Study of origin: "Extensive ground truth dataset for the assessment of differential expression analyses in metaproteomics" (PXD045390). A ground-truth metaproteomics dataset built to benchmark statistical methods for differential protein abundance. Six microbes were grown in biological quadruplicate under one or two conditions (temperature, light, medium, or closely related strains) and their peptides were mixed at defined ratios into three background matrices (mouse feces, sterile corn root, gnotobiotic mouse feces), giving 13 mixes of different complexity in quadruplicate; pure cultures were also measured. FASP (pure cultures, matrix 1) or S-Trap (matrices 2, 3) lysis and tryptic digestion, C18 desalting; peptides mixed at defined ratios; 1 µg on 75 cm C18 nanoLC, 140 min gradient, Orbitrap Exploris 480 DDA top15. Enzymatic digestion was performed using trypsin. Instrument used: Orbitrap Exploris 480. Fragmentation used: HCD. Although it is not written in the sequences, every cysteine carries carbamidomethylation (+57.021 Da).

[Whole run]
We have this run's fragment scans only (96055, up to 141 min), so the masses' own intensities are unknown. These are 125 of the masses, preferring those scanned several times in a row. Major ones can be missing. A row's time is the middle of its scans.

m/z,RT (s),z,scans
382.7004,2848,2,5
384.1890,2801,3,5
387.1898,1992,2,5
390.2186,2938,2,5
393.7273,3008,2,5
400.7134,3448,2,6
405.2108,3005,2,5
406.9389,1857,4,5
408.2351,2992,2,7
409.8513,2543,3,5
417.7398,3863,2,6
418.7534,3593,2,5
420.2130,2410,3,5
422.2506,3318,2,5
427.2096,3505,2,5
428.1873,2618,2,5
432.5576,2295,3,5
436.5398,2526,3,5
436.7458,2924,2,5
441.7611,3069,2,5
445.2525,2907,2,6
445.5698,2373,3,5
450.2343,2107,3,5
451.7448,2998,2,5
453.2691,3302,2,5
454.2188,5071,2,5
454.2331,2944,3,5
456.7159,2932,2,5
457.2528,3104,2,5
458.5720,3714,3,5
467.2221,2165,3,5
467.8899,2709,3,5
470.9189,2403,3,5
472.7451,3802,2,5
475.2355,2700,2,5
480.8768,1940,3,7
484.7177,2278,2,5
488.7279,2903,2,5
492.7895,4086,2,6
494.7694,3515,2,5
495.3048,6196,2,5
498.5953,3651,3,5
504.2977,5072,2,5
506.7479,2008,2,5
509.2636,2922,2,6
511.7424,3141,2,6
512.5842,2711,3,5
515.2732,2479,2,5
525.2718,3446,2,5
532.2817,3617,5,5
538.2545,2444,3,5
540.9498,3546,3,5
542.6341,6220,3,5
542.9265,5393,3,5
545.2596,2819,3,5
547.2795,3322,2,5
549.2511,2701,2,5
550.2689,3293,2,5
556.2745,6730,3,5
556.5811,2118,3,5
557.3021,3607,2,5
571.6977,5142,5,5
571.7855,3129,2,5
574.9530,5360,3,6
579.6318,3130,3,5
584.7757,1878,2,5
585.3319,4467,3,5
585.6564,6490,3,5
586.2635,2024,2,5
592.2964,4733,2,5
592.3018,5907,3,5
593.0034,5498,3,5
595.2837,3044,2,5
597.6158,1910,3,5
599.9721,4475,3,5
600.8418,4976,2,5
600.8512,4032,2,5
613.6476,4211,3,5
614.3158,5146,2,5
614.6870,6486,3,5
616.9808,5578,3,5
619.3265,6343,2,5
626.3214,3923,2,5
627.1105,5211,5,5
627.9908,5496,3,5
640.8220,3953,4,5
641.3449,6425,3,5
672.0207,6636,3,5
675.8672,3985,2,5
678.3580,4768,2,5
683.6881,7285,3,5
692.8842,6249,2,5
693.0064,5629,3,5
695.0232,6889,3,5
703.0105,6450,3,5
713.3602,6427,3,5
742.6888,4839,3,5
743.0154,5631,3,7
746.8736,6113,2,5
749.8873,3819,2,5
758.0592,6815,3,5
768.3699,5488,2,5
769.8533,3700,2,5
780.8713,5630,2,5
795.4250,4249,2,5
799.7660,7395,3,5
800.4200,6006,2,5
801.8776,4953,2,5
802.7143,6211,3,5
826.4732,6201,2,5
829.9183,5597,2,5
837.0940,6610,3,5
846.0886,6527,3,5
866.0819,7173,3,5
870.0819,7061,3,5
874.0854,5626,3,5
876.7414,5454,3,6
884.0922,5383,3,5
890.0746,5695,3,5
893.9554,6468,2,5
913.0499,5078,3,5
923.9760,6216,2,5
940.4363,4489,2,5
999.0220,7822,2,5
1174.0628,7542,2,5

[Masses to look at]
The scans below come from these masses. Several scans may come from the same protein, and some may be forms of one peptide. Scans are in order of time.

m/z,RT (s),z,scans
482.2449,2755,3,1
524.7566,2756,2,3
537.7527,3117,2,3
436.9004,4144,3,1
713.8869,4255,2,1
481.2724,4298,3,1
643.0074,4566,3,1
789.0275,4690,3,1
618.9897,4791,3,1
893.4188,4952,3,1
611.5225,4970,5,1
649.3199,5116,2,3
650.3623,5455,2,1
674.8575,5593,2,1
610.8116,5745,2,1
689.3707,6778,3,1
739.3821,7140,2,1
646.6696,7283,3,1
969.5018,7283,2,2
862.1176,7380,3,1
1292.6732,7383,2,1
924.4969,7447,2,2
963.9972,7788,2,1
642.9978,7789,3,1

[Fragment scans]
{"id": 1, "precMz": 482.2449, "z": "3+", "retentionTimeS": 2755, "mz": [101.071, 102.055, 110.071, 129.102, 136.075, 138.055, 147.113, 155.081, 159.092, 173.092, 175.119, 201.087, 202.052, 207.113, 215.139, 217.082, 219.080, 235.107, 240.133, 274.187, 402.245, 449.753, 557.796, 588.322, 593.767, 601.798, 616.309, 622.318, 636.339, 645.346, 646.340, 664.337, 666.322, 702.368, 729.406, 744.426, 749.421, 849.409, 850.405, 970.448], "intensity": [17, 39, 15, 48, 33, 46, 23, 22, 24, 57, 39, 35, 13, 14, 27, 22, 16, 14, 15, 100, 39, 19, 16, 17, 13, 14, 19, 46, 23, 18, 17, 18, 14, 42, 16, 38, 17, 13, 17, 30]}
Ion assignments:
| m/z | ion |
|---|---|
| 175.119 | y1 |
| 274.187 | y2 |
| 402.245 | y3 |
| 588.322 | y4 |
| 645.346 | y5 |
| 702.368 | y6 |
| 601.798 | y10^2 |
| 666.322 | y11^2 |
| 215.139 | a2 |
| 101.071 | immonium Q |
| 102.055 | immonium E |
| 159.092 | immonium W |
Top candidate: LEKQDEGGWQVR (0.99)
Protein: Uncharacterized protein (RL1148, Q1MK63, Rhizobium johnstonii)

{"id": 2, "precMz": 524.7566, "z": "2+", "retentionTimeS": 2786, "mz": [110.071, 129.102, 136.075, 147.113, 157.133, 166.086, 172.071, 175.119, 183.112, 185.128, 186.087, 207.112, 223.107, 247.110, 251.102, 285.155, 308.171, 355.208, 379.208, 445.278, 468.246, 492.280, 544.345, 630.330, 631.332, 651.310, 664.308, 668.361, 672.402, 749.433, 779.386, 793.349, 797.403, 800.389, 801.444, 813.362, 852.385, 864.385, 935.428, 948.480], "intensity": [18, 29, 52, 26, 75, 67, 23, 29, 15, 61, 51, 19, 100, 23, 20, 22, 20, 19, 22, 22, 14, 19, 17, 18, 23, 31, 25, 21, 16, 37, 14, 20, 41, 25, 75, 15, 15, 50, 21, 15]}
Ion assignments:
| m/z | ion |
|---|---|
| 147.113 | y1 |
| 468.246 | y4 |
| 668.361 | y6 |
| 797.403 | y7 |
| 251.102 | b2 |
| 129.102 | y1-18 |
| 779.386 | y7-18 |
| 223.107 | a2 |
| 136.075 | immonium Y |
Top candidate: SYETVAYSK with an M+1 precursor (0.90)
Protein: Lipoyl synthase (lipA, Q1MH26, Rhizobium johnstonii)
Apparently also in the isolation window: LAAEM(+15.99)DNLR/2 at m/z 524.76, with y1 175.119, b2 185.128, y5 664.308, y6 793.349, y7 864.385, y8 935.428

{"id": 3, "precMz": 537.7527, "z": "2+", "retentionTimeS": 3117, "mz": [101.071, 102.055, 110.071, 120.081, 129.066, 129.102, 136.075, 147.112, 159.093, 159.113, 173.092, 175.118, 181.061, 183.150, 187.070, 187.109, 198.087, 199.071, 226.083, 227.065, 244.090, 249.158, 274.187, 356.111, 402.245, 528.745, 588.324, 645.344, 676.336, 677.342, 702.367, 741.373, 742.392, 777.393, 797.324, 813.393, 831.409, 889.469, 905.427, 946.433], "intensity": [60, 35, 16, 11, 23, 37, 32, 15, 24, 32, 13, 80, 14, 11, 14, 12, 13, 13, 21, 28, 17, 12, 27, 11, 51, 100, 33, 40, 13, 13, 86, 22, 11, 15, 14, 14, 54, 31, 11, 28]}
Against scan 1, the neutral mass is about 370.22 Da lighter. Shared peaks include scan 1's y1, y2, y3, y4, y5 and y6.
Ion assignments:
| m/z | ion |
|---|---|
| 175.118 | y1 |
| 274.187 | y2 |
| 402.245 | y3 |
| 588.324 | y4 |
| 645.344 | y5 |
| 702.367 | y6 |
| 831.409 | y7 |
| 946.433 | y8 |
| 244.090 | b2 |
| 813.393 | y7-18 |
| 226.083 | b2-18 |
| 227.065 | b2-17 |
| 356.111 | b3-17 |
| 101.071 | a1 |
| 528.745 | precursor-18^2 |
| 187.070 | int(EG) |
| 102.055 | immonium E |
| 159.093 | immonium W |
Top candidate: QDEGGWQVR (0.99)
Protein: Uncharacterized protein (RL1148, Q1MK63, Rhizobium johnstonii)

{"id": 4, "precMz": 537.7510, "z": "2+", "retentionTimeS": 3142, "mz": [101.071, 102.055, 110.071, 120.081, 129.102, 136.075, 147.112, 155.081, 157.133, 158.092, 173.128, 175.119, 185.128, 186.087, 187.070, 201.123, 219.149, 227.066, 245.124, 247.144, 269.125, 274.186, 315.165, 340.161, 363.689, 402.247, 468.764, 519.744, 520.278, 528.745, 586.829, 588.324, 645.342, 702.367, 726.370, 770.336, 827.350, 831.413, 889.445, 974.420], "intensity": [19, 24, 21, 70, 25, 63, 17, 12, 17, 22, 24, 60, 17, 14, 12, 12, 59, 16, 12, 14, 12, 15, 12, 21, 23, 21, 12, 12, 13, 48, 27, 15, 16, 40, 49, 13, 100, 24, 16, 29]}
Same precursor as scan 3 and at about the same time. The peaks in common include scan 3's y1, y2, y3, y4, y5, y6 and y7.
Ion assignments:
| m/z | ion |
|---|---|
| 175.119 | y1 |
| 274.186 | y2 |
| 402.247 | y3 |
| 588.324 | y4 |
| 645.342 | y5 |
| 702.367 | y6 |
| 831.413 | y7 |
| 158.092 | y1-17 |
| 227.066 | b2-17 |
| 101.071 | a1 |
| 528.745 | precursor-18^2 |
| 102.055 | immonium E |
Top candidate: QDEGGWQVR (0.99)
Protein: Uncharacterized protein (RL1148, Q1MK63, Rhizobium johnstonii)

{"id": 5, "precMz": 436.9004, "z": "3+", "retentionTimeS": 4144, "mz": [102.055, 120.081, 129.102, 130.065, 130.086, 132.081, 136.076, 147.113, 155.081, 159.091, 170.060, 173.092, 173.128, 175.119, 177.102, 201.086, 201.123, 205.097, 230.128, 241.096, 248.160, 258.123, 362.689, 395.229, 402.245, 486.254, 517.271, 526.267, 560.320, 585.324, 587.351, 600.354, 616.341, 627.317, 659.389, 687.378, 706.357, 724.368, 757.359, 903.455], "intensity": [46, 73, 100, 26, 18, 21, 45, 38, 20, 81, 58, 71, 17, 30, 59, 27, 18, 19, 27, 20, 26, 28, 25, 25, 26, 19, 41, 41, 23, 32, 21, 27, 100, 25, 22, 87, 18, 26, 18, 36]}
Ion assignments:
| m/z | ion |
|---|---|
| 147.113 | y1 |
| 248.160 | y2 |
| 395.229 | y3 |
| 526.267 | y4 |
| 627.317 | y5 |
| 724.368 | y6 |
| 362.689 | y6^2 |
| 585.324 | b5 |
| 129.102 | y1-18 |
| 130.086 | y1-17 |
| 706.357 | y6-18 |
| 486.254 | int(KELD) |
| 102.055 | immonium E |
| 120.081 | immonium F |
Top candidate: VKELDPTMFTK (0.99)
Protein: Lipoyl synthase (lipA, Q1MH26, Rhizobium johnstonii)
Apparently also in the isolation window: WAVDLNR/2 at m/z 437.23, with y1 175.119, b2 258.123, y3 402.245, y4 517.271, y5 616.341, y6 687.378

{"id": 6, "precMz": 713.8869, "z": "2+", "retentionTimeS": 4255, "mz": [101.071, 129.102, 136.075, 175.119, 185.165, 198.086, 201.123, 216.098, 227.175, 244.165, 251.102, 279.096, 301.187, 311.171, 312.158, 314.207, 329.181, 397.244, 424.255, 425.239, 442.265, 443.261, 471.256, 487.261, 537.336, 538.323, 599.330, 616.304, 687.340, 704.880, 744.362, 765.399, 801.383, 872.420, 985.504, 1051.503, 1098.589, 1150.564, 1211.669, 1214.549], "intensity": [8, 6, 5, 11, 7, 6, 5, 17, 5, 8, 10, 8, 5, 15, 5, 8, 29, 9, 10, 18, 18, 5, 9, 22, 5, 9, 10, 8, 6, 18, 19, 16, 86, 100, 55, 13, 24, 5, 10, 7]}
Ion assignments:
| m/z | ion |
|---|---|
| 175.119 | y1 |
| 487.261 | y4 |
| 616.304 | y5 |
| 687.340 | y6 |
| 744.362 | y7 |
| 801.383 | y8 |
| 872.420 | y9 |
| 985.504 | y10 |
| 1098.589 | y11 |
| 1211.669 | y12 |
| 216.098 | b2 |
| 329.181 | b3 |
| 442.265 | b4 |
| 198.086 | b2-18 |
| 311.171 | b3-18 |
| 312.158 | b3-17 |
| 424.255 | b4-18 |
| 425.239 | b4-17 |
| 537.336 | b5-18 |
| 538.323 | b5-17 |
| 101.071 | a1 |
| 301.187 | a3 |
| 704.880 | precursor-18^2 |
| 201.123 | int(SL) |
| 227.175 | int(LL) |
| 314.207 | int(SLL) |
Top candidate: QSLLLAGGAEPTNR (0.99)
Protein: Bacterial sensory transduction regulator family protein (RL3461, Q1MDM8, Rhizobium johnstonii)

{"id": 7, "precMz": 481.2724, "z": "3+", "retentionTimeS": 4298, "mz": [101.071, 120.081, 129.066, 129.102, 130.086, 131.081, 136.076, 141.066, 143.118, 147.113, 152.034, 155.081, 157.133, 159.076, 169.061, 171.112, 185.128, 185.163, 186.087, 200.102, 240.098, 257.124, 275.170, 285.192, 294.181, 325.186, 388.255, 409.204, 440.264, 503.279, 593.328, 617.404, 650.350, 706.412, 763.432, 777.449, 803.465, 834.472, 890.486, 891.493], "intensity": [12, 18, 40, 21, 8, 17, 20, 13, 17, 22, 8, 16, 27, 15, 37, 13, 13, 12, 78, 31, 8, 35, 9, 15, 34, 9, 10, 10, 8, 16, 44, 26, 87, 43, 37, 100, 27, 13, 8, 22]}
Ion assignments: no ion series assigned
Top candidate: no reliable match
Part of the spectrum fits: AGAIFDIQK/2 at m/z 481.77, with b2 129.066, y1 147.113, b3 200.102, y2 275.170, y3 388.255, y4 503.279, y5 650.350, y6 763.432, y7 834.472, y8 891.493

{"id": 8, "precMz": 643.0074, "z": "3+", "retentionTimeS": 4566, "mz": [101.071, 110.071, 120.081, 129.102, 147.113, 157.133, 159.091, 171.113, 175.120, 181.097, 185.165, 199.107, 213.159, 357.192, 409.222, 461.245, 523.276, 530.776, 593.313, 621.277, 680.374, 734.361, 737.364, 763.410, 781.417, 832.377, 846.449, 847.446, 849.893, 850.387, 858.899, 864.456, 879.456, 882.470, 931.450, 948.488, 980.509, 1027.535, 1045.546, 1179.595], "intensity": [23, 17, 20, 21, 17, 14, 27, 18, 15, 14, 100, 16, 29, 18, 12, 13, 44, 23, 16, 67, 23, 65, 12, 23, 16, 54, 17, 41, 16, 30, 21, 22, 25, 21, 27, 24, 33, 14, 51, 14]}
Ion assignments:
| m/z | ion |
|---|---|
| 175.120 | y1 |
| 461.245 | y4 |
| 621.277 | y5 |
| 734.361 | y6 |
| 847.446 | y7 |
| 948.488 | y8 |
| 1045.546 | y9 |
| 523.276 | y9^2 |
| 409.222 | b4 |
| 680.374 | b7 |
| 781.417 | b8 |
| 882.470 | b9 |
| 1027.535 | y9-18 |
| 763.410 | b8-18 |
| 864.456 | b9-18 |
| 171.113 | int(GL) |
| 181.097 | int(TP-18) |
| 199.107 | int(TP) |
| 101.071 | immonium Q |
| 110.071 | immonium H |
Top candidate: TGHLTGLTTPTLICQGTR (0.99)
Protein: KANL3/Tex30 alpha/beta hydrolase-like domain-containing protein (pRL110093, Q1M6U4, Rhizobium johnstonii)

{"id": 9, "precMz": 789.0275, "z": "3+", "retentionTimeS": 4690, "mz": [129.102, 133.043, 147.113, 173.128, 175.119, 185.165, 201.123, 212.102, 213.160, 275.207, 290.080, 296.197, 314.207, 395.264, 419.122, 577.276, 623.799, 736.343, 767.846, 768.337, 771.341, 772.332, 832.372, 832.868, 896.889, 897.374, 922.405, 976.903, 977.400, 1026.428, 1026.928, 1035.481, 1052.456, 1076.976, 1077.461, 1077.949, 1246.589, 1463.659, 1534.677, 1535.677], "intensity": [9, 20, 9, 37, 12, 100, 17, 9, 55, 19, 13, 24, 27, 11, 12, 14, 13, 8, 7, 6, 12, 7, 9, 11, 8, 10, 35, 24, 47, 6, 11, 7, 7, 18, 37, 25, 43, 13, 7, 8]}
Ion assignments:
| m/z | ion |
|---|---|
| 147.113 | y1 |
| 275.207 | y2 |
| 736.343 | y5 |
| 922.405 | y7 |
| 1035.481 | y8 |
| 1246.589 | y10 |
| 623.799 | y10^2 |
| 1463.659 | y12 |
| 1534.677 | y13 |
| 767.846 | y13^2 |
| 832.372 | y14^2 |
| 896.889 | y15^2 |
| 976.903 | y16^2 |
| 1026.428 | y17^2 |
| 1076.976 | y18^2 |
| 213.160 | b2 |
| 314.207 | b3 |
| 129.102 | y1-18 |
| 296.197 | b3-18 |
| 395.264 | b4-18 |
| 185.165 | a2 |
| 173.128 | int(VT-28) |
| 201.123 | int(VT) |
| 212.102 | int(PN) |
| 290.080 | int(CE) |
| 419.122 | int(CEE) |
| 133.043 | immonium C(cam) |
| 832.868 | y14^2 isotope |
| 977.400 | y16^2 isotope |
| 1026.928 | y17^2 isotope |
| 1535.677 | y13 isotope |
Top candidate: LVTVCEEAGCPNIGECWDKK (0.99)
Protein: Lipoyl synthase (lipA, Q1MH26, Rhizobium johnstonii)

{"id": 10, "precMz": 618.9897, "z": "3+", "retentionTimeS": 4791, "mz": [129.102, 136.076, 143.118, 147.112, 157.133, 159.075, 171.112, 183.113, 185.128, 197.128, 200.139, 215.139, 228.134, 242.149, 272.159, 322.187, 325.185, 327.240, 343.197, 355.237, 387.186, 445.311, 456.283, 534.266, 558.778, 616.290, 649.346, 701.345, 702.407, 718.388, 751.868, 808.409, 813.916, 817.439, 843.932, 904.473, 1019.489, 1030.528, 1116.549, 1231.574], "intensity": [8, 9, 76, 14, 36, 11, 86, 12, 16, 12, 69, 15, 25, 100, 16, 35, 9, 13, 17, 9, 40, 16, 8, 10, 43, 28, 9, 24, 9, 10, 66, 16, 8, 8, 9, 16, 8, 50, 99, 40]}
Ion assignments:
| m/z | ion |
|---|---|
| 322.187 | y2 |
| 534.266 | y4 |
| 1030.528 | y9 |
| 649.346 | y12^2 |
| 813.916 | y16^2 |
| 228.134 | b2 |
| 200.139 | a2 |
Top candidate: NLSAGNPGIPDGKVPDFR with an M+1 precursor (0.80); else something unlisted (0.20)
Protein: Uncharacterized protein (RL1148, Q1MK63, Rhizobium johnstonii), if the peptide is right

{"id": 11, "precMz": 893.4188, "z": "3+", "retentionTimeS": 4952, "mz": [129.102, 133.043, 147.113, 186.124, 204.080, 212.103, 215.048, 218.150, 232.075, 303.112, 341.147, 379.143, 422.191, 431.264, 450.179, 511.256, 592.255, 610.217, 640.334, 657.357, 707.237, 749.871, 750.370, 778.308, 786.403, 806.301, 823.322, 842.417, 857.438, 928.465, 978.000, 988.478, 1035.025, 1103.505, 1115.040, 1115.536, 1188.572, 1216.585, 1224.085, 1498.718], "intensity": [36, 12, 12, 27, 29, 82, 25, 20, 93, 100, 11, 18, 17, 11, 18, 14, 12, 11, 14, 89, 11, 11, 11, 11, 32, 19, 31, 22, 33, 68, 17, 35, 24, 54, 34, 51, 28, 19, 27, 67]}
Ion assignments:
| m/z | ion |
|---|---|
| 147.113 | y1 |
| 218.150 | y2 |
| 431.264 | y4 |
| 657.357 | y6 |
| 786.403 | y7 |
| 857.438 | y8 |
| 988.478 | y9 |
| 1103.505 | y10 |
| 1216.585 | y11 |
| 1498.718 | y14 |
| 749.871 | y14^2 |
| 842.417 | y16^2 |
| 928.465 | y18^2 |
| 978.000 | y19^2 |
| 1035.025 | y20^2 |
| 1115.040 | y21^2 |
| 1188.572 | y22^2 |
| 1224.085 | y23^2 |
| 232.075 | b2 |
| 303.112 | b3 |
| 450.179 | b4 |
| 610.217 | b5 |
| 823.322 | b7 |
| 129.102 | y1-18 |
| 640.334 | y6-17 |
| 707.237 | b6-17 |
| 806.301 | b7-17 |
| 204.080 | a2 |
| 186.124 | int(GK) |
| 212.103 | int(PN) |
| 341.147 | int(PEN) |
| 379.143 | int(CAF) |
| 133.043 | immonium C(cam) |
| 750.370 | y14^2 isotope |
| 1115.536 | y21^2 isotope |
Top candidate: ACAFCNVATGKPNALDMAEPENVAK (0.99)
Protein: Lipoyl synthase (lipA, Q1MH26, Rhizobium johnstonii)

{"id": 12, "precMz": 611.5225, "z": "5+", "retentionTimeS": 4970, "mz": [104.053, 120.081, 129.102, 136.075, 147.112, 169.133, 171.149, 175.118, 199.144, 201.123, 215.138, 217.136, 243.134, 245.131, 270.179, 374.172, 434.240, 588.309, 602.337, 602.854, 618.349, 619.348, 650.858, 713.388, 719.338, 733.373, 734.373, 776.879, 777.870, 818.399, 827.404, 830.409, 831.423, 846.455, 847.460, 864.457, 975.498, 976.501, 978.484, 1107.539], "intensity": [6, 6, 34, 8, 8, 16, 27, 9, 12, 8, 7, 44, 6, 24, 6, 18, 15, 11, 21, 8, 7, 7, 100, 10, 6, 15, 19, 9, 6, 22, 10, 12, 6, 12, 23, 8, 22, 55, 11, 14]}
Ion assignments:
| m/z | ion |
|---|---|
| 175.118 | y1 |
| 602.337 | y11^2 |
| 650.858 | y12^2 |
| 434.240 | y12^3 |
| 199.144 | b2 |
| 270.179 | b3 |
| 776.879 | b14^2 |
| 827.404 | b15^2 |
| 818.399 | b15-18^2 |
| 171.149 | a2 |
| 104.053 | immonium M |
| 120.081 | immonium F |
| 136.075 | immonium Y |
Top candidate: VVAAKPDVFNHNMETVPGNYLTVRPGAR with an M+1 precursor (0.90)
Protein: Lipoyl synthase (lipA, Q1MH26, Rhizobium johnstonii)

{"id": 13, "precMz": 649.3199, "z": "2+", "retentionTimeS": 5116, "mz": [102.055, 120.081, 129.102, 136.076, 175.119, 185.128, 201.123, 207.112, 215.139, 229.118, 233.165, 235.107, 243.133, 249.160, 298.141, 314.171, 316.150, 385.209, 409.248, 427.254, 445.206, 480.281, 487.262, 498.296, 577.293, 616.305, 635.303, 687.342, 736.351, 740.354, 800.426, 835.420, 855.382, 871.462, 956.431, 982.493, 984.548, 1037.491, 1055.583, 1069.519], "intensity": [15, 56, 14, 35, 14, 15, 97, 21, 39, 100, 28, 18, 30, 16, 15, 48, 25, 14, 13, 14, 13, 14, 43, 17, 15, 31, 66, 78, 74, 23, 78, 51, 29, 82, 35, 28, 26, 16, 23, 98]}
Ion assignments:
| m/z | ion |
|---|---|
| 635.303 | y5 |
| 736.351 | y6 |
| 835.420 | y7 |
| 982.493 | y8 |
| 1069.519 | y9 |
| 229.118 | b2 |
| 316.150 | b3 |
| 129.102 | y1-18 |
| 298.141 | b3-18 |
| 445.206 | b4-18 |
| 201.123 | a2 |
| 207.112 | int(SF-28) |
| 235.107 | int(SF) |
| 102.055 | immonium E |
| 120.081 | immonium F |
Top candidate: VESFVTPDEFK (0.99)
Protein: Lipoyl synthase (lipA, Q1MH26, Rhizobium johnstonii)
Apparently also in the isolation window: ELALALAEPQSR/2 at m/z 649.36, with y1 175.119, b2 243.133, b3 314.171, b4 427.254, y4 487.262, b5 498.296, y5 616.305, y6 687.342, y7 800.426, y8 871.462, y9 984.548, y10 1055.583

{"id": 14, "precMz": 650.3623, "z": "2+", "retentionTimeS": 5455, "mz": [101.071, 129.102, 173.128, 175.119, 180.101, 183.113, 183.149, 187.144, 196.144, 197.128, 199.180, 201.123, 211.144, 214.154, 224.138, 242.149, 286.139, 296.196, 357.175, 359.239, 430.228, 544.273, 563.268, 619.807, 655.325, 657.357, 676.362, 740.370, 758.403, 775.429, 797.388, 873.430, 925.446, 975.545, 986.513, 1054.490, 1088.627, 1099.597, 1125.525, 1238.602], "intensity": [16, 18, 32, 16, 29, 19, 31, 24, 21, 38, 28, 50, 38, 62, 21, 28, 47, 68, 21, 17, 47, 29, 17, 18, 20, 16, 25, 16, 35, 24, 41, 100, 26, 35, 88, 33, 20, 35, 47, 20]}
Ion assignments:
| m/z | ion |
|---|---|
| 430.228 | y4 |
| 544.273 | y5 |
| 657.357 | y6 |
| 758.403 | y7 |
| 873.430 | y8 |
| 986.513 | y9 |
| 1099.597 | y10 |
| 201.123 | b2 |
| 129.102 | y1-18 |
| 183.113 | b2-18 |
| 296.196 | b3-18 |
| 173.128 | a2 |
Top candidate: VTILDTINPDAK (0.99)
Protein: Lipoyl synthase (lipA, Q1MH26, Rhizobium johnstonii)
Apparently also in the isolation window: QLLGDLALAEQGHEDIAR/3 at m/z 650.34, with y1 175.119, b2 242.149, y3 359.239, y6 740.370, y7 797.388, y8 925.446, y9 1054.490, y10 1125.525, y11 1238.602

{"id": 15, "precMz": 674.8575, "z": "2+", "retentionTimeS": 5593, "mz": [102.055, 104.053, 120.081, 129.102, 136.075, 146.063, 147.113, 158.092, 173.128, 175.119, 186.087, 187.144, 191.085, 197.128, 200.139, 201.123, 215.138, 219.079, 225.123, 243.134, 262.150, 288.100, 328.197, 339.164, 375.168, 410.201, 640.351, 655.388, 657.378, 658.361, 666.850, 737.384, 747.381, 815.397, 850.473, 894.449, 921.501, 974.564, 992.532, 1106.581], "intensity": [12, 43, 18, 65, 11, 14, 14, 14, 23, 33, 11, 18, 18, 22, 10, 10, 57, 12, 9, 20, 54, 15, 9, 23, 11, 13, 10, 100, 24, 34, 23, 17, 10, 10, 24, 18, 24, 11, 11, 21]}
Ion assignments:
| m/z | ion |
|---|---|
| 147.113 | y1 |
| 737.384 | y6 |
| 850.473 | y7 |
| 921.501 | y8 |
| 992.532 | y9 |
| 1106.581 | y10 |
| 243.134 | b2 |
| 129.102 | y1-18 |
| 225.123 | b2-18 |
| 339.164 | b3-18 |
| 410.201 | b4-18 |
| 102.055 | a1 |
| 215.138 | a2 |
| 120.081 | immonium F |
Top candidate: EINAALNTFIDK (0.70); else EINAAINTFIDK (0.25)
These differ only by I and L, which have the same mass.
Protein: Substrate-binding component of ABC transporter (pRL110075, Q1M6W2, Rhizobium johnstonii)

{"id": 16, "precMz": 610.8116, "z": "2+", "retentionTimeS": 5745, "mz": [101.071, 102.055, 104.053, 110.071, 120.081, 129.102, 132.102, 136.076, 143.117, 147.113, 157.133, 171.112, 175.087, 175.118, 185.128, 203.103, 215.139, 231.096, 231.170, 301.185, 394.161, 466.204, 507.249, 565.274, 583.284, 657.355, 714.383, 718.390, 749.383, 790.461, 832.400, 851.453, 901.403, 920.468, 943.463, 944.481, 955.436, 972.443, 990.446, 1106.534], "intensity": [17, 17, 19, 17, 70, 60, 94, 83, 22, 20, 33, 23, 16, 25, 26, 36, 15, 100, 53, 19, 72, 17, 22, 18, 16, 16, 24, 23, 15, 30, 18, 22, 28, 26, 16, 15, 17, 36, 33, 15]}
Ion assignments:
| m/z | ion |
|---|---|
| 132.102 | y1 |
| 231.170 | y2 |
| 657.355 | y7 |
| 714.383 | y8 |
| 231.096 | b2 |
| 394.161 | b3 |
| 507.249 | b4 |
| 832.400 | b8 |
| 990.446 | b10 |
| 901.403 | b9-18 |
| 972.443 | b10-18 |
| 203.103 | a2 |
| 143.117 | int(IG-28) |
| 171.112 | int(IG) |
| 102.055 | immonium E |
| 136.076 | immonium Y |
Top candidate: TEYIGPNGSAVI (0.99)
Protein: Uncharacterized protein (RL1148, Q1MK63, Rhizobium johnstonii)

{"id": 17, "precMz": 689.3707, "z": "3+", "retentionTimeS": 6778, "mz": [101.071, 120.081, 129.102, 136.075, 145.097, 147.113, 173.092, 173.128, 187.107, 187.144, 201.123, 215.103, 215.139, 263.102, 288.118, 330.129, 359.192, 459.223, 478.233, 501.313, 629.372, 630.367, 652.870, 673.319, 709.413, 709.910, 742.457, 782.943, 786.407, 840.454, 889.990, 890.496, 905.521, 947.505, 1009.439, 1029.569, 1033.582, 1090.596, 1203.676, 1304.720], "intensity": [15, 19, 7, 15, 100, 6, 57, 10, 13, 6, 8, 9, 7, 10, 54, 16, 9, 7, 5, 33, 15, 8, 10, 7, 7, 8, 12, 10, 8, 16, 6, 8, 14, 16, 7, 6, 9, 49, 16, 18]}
Ion assignments:
| m/z | ion |
|---|---|
| 147.113 | y1 |
| 501.313 | y4 |
| 629.372 | y5 |
| 742.457 | y6 |
| 905.521 | y7 |
| 1033.582 | y8 |
| 1090.596 | y9 |
| 1203.676 | y10 |
| 1304.720 | y11 |
| 652.870 | y11^2 |
| 709.413 | y12^2 |
| 782.943 | y13^2 |
| 840.454 | y14^2 |
| 889.990 | y15^2 |
| 947.505 | y16^2 |
| 173.092 | b2 |
| 288.118 | b3 |
| 129.102 | y1-18 |
| 145.097 | a2 |
| 187.107 | int(DV-28) |
| 187.144 | int(LT-28) |
| 215.103 | int(DV) |
| 215.139 | int(LT) |
| 263.102 | int(DF) |
| 330.129 | int(DVD) |
| 101.071 | immonium Q |
| 120.081 | immonium F |
| 136.075 | immonium Y |
| 709.910 | y12^2 isotope |
| 890.496 | y15^2 isotope |
Top candidate: TADVDFLTIGQYLQPTRK (0.99)
Protein: Lipoyl synthase (lipA, Q1MH26, Rhizobium johnstonii)

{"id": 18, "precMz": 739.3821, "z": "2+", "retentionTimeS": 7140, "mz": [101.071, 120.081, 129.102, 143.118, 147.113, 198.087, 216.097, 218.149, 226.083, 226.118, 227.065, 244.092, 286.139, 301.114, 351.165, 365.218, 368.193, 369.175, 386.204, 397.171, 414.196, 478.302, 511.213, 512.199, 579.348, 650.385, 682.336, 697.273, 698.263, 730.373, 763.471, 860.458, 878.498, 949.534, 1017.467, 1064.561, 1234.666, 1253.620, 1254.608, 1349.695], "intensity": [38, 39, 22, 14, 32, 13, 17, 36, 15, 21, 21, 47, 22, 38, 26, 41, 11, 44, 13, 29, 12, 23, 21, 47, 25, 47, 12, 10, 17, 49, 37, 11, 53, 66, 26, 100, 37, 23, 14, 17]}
Ion assignments:
| m/z | ion |
|---|---|
| 147.113 | y1 |
| 218.149 | y2 |
| 365.218 | y3 |
| 478.302 | y4 |
| 579.348 | y5 |
| 650.385 | y6 |
| 763.471 | y7 |
| 878.498 | y8 |
| 949.534 | y9 |
| 1064.561 | y10 |
| 1234.666 | y12 |
| 1349.695 | y13 |
| 244.092 | b2 |
| 301.114 | b3 |
| 414.196 | b4 |
| 129.102 | y1-18 |
| 226.083 | b2-18 |
| 227.065 | b2-17 |
| 397.171 | b4-17 |
| 511.213 | b5-18 |
| 512.199 | b5-17 |
| 697.273 | b7-18 |
| 698.263 | b7-17 |
| 101.071 | a1 |
| 216.097 | a2 |
| 386.204 | a4 |
| 730.373 | precursor-18^2 |
| 286.139 | int(DGL) |
| 120.081 | immonium F |
Top candidate: QDGLDADIATLFAK (0.99)
Protein: Substrate-binding component of ABC transporter (pRL110075, Q1M6W2, Rhizobium johnstonii)

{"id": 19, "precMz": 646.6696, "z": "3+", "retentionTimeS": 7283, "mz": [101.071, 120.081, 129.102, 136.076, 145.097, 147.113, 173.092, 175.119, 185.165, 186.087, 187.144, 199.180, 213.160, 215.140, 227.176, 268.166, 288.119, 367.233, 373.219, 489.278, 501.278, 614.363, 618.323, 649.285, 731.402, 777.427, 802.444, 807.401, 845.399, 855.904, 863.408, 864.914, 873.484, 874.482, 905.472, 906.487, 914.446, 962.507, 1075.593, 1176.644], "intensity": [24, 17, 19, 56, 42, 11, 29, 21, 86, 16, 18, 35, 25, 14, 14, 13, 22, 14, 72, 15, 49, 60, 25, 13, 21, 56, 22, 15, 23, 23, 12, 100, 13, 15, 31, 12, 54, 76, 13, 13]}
Relative to scan 17, this peptide measures about 128.10 Da lighter. Shared peaks include scan 17's b2 and b3. Shifted by that mass: scan 17's y4 to 373.219 (y3 here), y5 to 501.278 (y4 here), y6 to 614.363 (y5 here), y7 to 777.427 (y6 here), y9 to 962.507 (y8 here).
Ion assignments:
| m/z | ion |
|---|---|
| 175.119 | y1 |
| 373.219 | y3 |
| 501.278 | y4 |
| 614.363 | y5 |
| 777.427 | y6 |
| 962.507 | y8 |
| 1075.593 | y9 |
| 1176.644 | y10 |
| 173.092 | b2 |
| 288.119 | b3 |
| 649.285 | b6 |
| 863.408 | b8 |
| 845.399 | b8-18 |
| 145.097 | a2 |
| 186.087 | int(GQ) |
| 187.144 | int(LT-28) |
| 215.140 | int(LT) |
| 101.071 | immonium Q |
| 120.081 | immonium F |
| 136.076 | immonium Y |
Top candidate: TADVDFLTIGQYLQPTR (0.99)
Protein: Lipoyl synthase (lipA, Q1MH26, Rhizobium johnstonii)
Apparently also in the isolation window: LISAIPVAVAQAAIESGVAR/3 at m/z 646.04, with b2 227.176, y5 489.278, y6 618.323, y7 731.402, y8 802.444, y9 873.484

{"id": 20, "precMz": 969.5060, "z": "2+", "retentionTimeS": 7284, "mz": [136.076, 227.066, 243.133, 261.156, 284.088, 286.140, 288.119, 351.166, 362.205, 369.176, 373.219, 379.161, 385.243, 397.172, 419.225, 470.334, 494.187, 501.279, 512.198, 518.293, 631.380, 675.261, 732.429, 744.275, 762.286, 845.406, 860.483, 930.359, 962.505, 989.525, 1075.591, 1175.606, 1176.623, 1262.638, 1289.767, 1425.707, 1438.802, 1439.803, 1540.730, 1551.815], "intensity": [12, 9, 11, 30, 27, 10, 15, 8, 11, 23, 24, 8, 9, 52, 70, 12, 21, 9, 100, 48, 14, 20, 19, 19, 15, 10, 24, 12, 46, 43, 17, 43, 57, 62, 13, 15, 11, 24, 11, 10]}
The same neutral mass as scan 19, at another charge and at about the same time. Shared peaks include scan 19's b3, y3, y4, y8 and y9.
Ion assignments:
| m/z | ion |
|---|---|
| 373.219 | y3 |
| 501.279 | y4 |
| 962.505 | y8 |
| 1075.591 | y9 |
| 1551.815 | y13 |
| 288.119 | b3 |
| 369.176 | b4-18 |
| 845.406 | b8-18 |
| 286.140 | int(ADV) |
| 362.205 | int(FLT) |
| 385.243 | int(LTIG) |
| 136.076 | immonium Y |
Top candidate: TADVDFLTIGQYLQPTR (0.90)
Protein: Lipoyl synthase (lipA, Q1MH26, Rhizobium johnstonii)

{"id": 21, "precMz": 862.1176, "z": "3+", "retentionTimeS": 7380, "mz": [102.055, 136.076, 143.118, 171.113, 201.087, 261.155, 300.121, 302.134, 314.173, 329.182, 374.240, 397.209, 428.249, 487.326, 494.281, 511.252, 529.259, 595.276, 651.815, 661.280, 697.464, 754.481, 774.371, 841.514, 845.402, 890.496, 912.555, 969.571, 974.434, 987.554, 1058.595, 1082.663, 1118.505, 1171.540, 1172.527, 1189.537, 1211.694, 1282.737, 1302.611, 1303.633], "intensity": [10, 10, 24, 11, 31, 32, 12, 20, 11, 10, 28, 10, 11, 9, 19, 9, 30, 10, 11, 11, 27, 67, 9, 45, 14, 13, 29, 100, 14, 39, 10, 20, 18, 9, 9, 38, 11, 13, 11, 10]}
Ion assignments:
| m/z | ion |
|---|---|
| 261.155 | y3 |
| 374.240 | y4 |
| 487.326 | y5 |
| 697.464 | y7 |
| 754.481 | y8 |
| 841.514 | y9 |
| 912.555 | y10 |
| 969.571 | y11 |
| 1082.663 | y12 |
| 1211.694 | y13 |
| 1282.737 | y14 |
| 201.087 | b2 |
| 302.134 | b3 |
| 529.259 | b5 |
| 1118.505 | b10 |
| 1189.537 | b11 |
| 1302.611 | b12 |
| 397.209 | b4-18 |
| 511.252 | b5-18 |
| 1171.540 | b11-18 |
| 1172.527 | b11-17 |
| 143.118 | int(LG-28) |
| 171.113 | int(LG) |
| 314.173 | int(IAE) |
| 329.182 | int(TLN) |
| 661.280 | int(PEYEAA) |
| 102.055 | immonium E |
| 136.076 | immonium Y |
Top candidate: AETLNPEYEAAIAELGASGPLIIGGK (0.99)
Protein: KANL3/Tex30 alpha/beta hydrolase-like domain-containing protein (pRL110093, Q1M6U4, Rhizobium johnstonii)

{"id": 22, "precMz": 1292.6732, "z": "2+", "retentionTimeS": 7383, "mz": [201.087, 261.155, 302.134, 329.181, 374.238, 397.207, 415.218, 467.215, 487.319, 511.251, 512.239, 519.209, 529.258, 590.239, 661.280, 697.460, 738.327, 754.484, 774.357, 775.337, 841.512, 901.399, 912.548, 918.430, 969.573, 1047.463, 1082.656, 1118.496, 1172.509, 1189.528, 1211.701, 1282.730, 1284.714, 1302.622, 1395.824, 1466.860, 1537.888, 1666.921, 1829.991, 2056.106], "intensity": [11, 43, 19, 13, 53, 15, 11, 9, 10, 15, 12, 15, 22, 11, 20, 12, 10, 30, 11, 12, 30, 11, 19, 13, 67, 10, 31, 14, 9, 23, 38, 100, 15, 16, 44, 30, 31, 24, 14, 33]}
Same neutral mass as scan 21, at another charge and at about the same time. Recurring here: scan 21's y7, y8, y9, y10, y11, y12, y13 and y14.
Ion assignments:
| m/z | ion |
|---|---|
| 261.155 | y3 |
| 374.238 | y4 |
| 487.319 | y5 |
| 697.460 | y7 |
| 754.484 | y8 |
| 841.512 | y9 |
| 912.548 | y10 |
| 969.573 | y11 |
| 1082.656 | y12 |
| 1211.701 | y13 |
| 1282.730 | y14 |
| 1395.824 | y15 |
| 1466.860 | y16 |
| 1537.888 | y17 |
| 1666.921 | y18 |
| 1829.991 | y19 |
| 2056.106 | y21 |
| 201.087 | b2 |
| 302.134 | b3 |
| 415.218 | b4 |
| 529.258 | b5 |
| 918.430 | b8 |
| 1047.463 | b9 |
| 1118.496 | b10 |
| 1189.528 | b11 |
| 1302.622 | b12 |
| 397.207 | b4-18 |
| 511.251 | b5-18 |
| 512.239 | b5-17 |
| 738.327 | b7-17 |
| 901.399 | b8-17 |
| 1172.509 | b11-17 |
| 329.181 | int(TLN) |
| 519.209 | int(PEYE) |
| 661.280 | int(PEYEAA) |
Top candidate: AETLNPEYEAAIAELGASGPLIIGGK (0.99)
Protein: KANL3/Tex30 alpha/beta hydrolase-like domain-containing protein (pRL110093, Q1M6U4, Rhizobium johnstonii)

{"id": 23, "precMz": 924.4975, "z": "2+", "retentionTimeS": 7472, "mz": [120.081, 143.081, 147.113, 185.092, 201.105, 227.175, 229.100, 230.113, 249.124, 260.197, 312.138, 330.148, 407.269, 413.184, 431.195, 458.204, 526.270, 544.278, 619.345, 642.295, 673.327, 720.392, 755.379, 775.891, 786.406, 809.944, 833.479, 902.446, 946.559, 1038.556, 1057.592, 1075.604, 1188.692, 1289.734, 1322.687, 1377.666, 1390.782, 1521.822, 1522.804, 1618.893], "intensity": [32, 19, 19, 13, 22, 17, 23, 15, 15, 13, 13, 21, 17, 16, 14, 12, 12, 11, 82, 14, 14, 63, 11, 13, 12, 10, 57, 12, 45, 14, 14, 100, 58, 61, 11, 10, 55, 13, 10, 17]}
Ion assignments:
| m/z | ion |
|---|---|
| 147.113 | y1 |
| 260.197 | y2 |
| 407.269 | y3 |
| 619.345 | y5 |
| 720.392 | y6 |
| 833.479 | y7 |
| 946.559 | y8 |
| 1075.604 | y9 |
| 1188.692 | y10 |
| 1289.734 | y11 |
| 1390.782 | y12 |
| 1521.822 | y13 |
| 1618.893 | y14 |
| 809.944 | y14^2 |
| 143.081 | b2 |
| 230.113 | b3 |
| 458.204 | b5 |
| 1057.592 | y9-18 |
| 642.295 | b7-18 |
| 755.379 | b8-18 |
| 185.092 | int(SP) |
| 201.105 | int(PM-28) |
| 227.175 | int(IL) |
| 229.100 | int(PM) |
| 312.138 | int(PMT-18) |
| 330.148 | int(PMT) |
| 431.195 | int(PMTT) |
| 544.278 | int(PMTTI) |
| 673.327 | int(PMTTIE) |
| 120.081 | immonium F |
Top candidate: AASPMTTIEILTPDFLK (0.99)
Protein: Lipoyl synthase (lipA, Q1MH26, Rhizobium johnstonii)

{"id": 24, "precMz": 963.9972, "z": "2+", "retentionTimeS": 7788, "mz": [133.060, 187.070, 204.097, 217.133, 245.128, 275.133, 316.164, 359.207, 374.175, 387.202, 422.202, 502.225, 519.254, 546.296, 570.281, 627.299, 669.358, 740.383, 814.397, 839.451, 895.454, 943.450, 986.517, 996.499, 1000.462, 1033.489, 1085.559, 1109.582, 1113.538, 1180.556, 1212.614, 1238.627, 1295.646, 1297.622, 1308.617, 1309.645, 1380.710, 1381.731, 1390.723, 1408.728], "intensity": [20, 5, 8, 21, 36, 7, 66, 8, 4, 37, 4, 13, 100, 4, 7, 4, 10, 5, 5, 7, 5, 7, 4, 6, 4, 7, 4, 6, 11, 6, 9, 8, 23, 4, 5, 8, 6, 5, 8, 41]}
Ion assignments:
| m/z | ion |
|---|---|
| 133.060 | y1 |
| 204.097 | y2 |
| 275.133 | y3 |
| 422.202 | y4 |
| 519.254 | y5 |
| 669.358 | b6 |
| 895.454 | b8 |
| 996.499 | b9 |
| 1109.582 | b10 |
| 1238.627 | b11 |
| 1295.646 | b12 |
| 1408.728 | b13 |
| 187.070 | y2-17 |
| 502.225 | y5-17 |
| 1390.723 | b13-18 |
| 217.133 | int(FP-28) |
| 245.128 | int(FP) |
| 316.164 | int(PFA) |
| 387.202 | int(PFAA) |
| 627.299 | int(PETLEG) |
Top candidate: VPVPEFPETLEGIPFAAN (0.99)
Protein: Substrate-binding component of ABC transporter (pRL110075, Q1M6W2, Rhizobium johnstonii)
Apparently also in the isolation window: EMAAFAQFGSDLDAATQR/2 at m/z 964.94, with y5 546.296, y10 1033.489, y11 1180.556, y12 1308.617

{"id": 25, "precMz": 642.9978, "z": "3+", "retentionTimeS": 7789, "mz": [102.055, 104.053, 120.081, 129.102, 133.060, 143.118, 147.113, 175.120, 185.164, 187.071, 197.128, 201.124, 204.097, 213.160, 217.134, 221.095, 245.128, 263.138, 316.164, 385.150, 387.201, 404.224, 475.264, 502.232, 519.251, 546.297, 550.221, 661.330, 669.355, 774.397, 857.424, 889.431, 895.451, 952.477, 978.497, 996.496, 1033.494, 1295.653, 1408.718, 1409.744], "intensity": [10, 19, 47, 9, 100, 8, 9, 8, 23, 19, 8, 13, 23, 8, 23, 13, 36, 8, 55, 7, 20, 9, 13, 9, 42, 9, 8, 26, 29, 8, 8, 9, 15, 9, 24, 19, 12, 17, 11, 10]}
Same neutral mass as scan 24, at another charge and at about the same time. Shared peaks include that scan's b6, b8, b9, b12, b13, y1, y2 and y5.
Ion assignments:
| m/z | ion |
|---|---|
| 133.060 | y1 |
| 204.097 | y2 |
| 519.251 | y5 |
| 197.128 | b2 |
| 669.355 | b6 |
| 895.451 | b8 |
| 996.496 | b9 |
| 1295.653 | b12 |
| 1408.718 | b13 |
| 187.071 | y2-17 |
| 502.232 | y5-17 |
| 978.497 | b9-18 |
| 217.134 | int(FP-28) |
| 245.128 | int(FP) |
| 316.164 | int(PFA) |
| 387.201 | int(PFAA) |
| 102.055 | immonium E |
| 120.081 | immonium F |
Top candidate: VPVPEFPETLEGIPFAAN (0.90)
Protein: Substrate-binding component of ABC transporter (pRL110075, Q1M6W2, Rhizobium johnstonii)
Apparently also in the isolation window: EMAAFAQFGSDLDAATQR/3 at m/z 643.63, with y1 175.120, y3 404.224, y4 475.264, y5 546.297, y8 889.431

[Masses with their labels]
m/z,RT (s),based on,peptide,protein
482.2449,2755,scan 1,LEKQDEGGWQVR,Uncharacterized protein (Q1MK63)
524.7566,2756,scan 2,SYETVAYSK with an M+1 precursor,lipA
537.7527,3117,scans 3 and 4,QDEGGWQVR,Uncharacterized protein (Q1MK63)
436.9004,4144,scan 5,VKELDPTMFTK,lipA
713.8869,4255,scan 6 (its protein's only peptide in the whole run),QSLLLAGGAEPTNR,Bacterial sensory transduction regulator family protein (Q1MDM8) (rests on one peptide)
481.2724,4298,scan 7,not assigned,-
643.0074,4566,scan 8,TGHLTGLTTPTLICQGTR,KANL3/Tex30 alpha/beta hydrolase-like domain-containing protein (Q1M6U4)
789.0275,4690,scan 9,LVTVCEEAGCPNIGECWDKK,lipA
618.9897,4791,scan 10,NLSAGNPGIPDGKVPDFR with an M+1 precursor (uncertain),"Uncharacterized protein (Q1MK63), if the peptide is right"
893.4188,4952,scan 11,ACAFCNVATGKPNALDMAEPENVAK,lipA
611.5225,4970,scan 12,VVAAKPDVFNHNMETVPGNYLTVRPGAR with an M+1 precursor,lipA
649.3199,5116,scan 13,VESFVTPDEFK,lipA
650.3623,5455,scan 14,VTILDTINPDAK,lipA
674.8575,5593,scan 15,EINAALNTFIDK (I or L uncertain),Substrate-binding component of ABC transporter (Q1M6W2)
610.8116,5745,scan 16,TEYIGPNGSAVI,Uncharacterized protein (Q1MK63)
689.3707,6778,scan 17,TADVDFLTIGQYLQPTRK,lipA
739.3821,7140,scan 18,QDGLDADIATLFAK,Substrate-binding component of ABC transporter (Q1M6W2)
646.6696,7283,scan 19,TADVDFLTIGQYLQPTR,lipA
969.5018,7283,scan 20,TADVDFLTIGQYLQPTR,lipA
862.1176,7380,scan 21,AETLNPEYEAAIAELGASGPLIIGGK,KANL3/Tex30 alpha/beta hydrolase-like domain-containing protein (Q1M6U4)
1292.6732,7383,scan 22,AETLNPEYEAAIAELGASGPLIIGGK,KANL3/Tex30 alpha/beta hydrolase-like domain-containing protein (Q1M6U4)
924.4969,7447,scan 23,AASPMTTIEILTPDFLK,lipA
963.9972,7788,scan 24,VPVPEFPETLEGIPFAAN,Substrate-binding component of ABC transporter (Q1M6W2)
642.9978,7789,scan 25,VPVPEFPETLEGIPFAAN,Substrate-binding component of ABC transporter (Q1M6W2)

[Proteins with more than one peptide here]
- Scans 1, 3, 4 and 16: 3 peptides of Uncharacterized protein (RL1148, Q1MK63, Rhizobium johnstonii). These scans cover residues 33-44 and 87-98 of its 98 residues. Scan 10 may belong here too.
- Scans 2, 5, 9, 11, 12, 13, 14, 17, 19, 20 and 23: 10 peptides of Lipoyl synthase (lipA, Q1MH26, Rhizobium johnstonii). These scans cover residues 2-13, 57-76, 90-114, 151-167, 175-202, 213-223, 246-263 and 267-286 of its 323 residues.
- Scans 8, 21 and 22: 2 peptides of KANL3/Tex30 alpha/beta hydrolase-like domain-containing protein (pRL110093, Q1M6U4, Rhizobium johnstonii). These scans cover residues 69-94 and 135-152 of its 213 residues.
- Scans 15, 18, 24 and 25: 3 peptides of Substrate-binding component of ABC transporter (pRL110075, Q1M6W2, Rhizobium johnstonii). These scans cover residues 62-75, 231-242 and 259-276 of its 276 residues.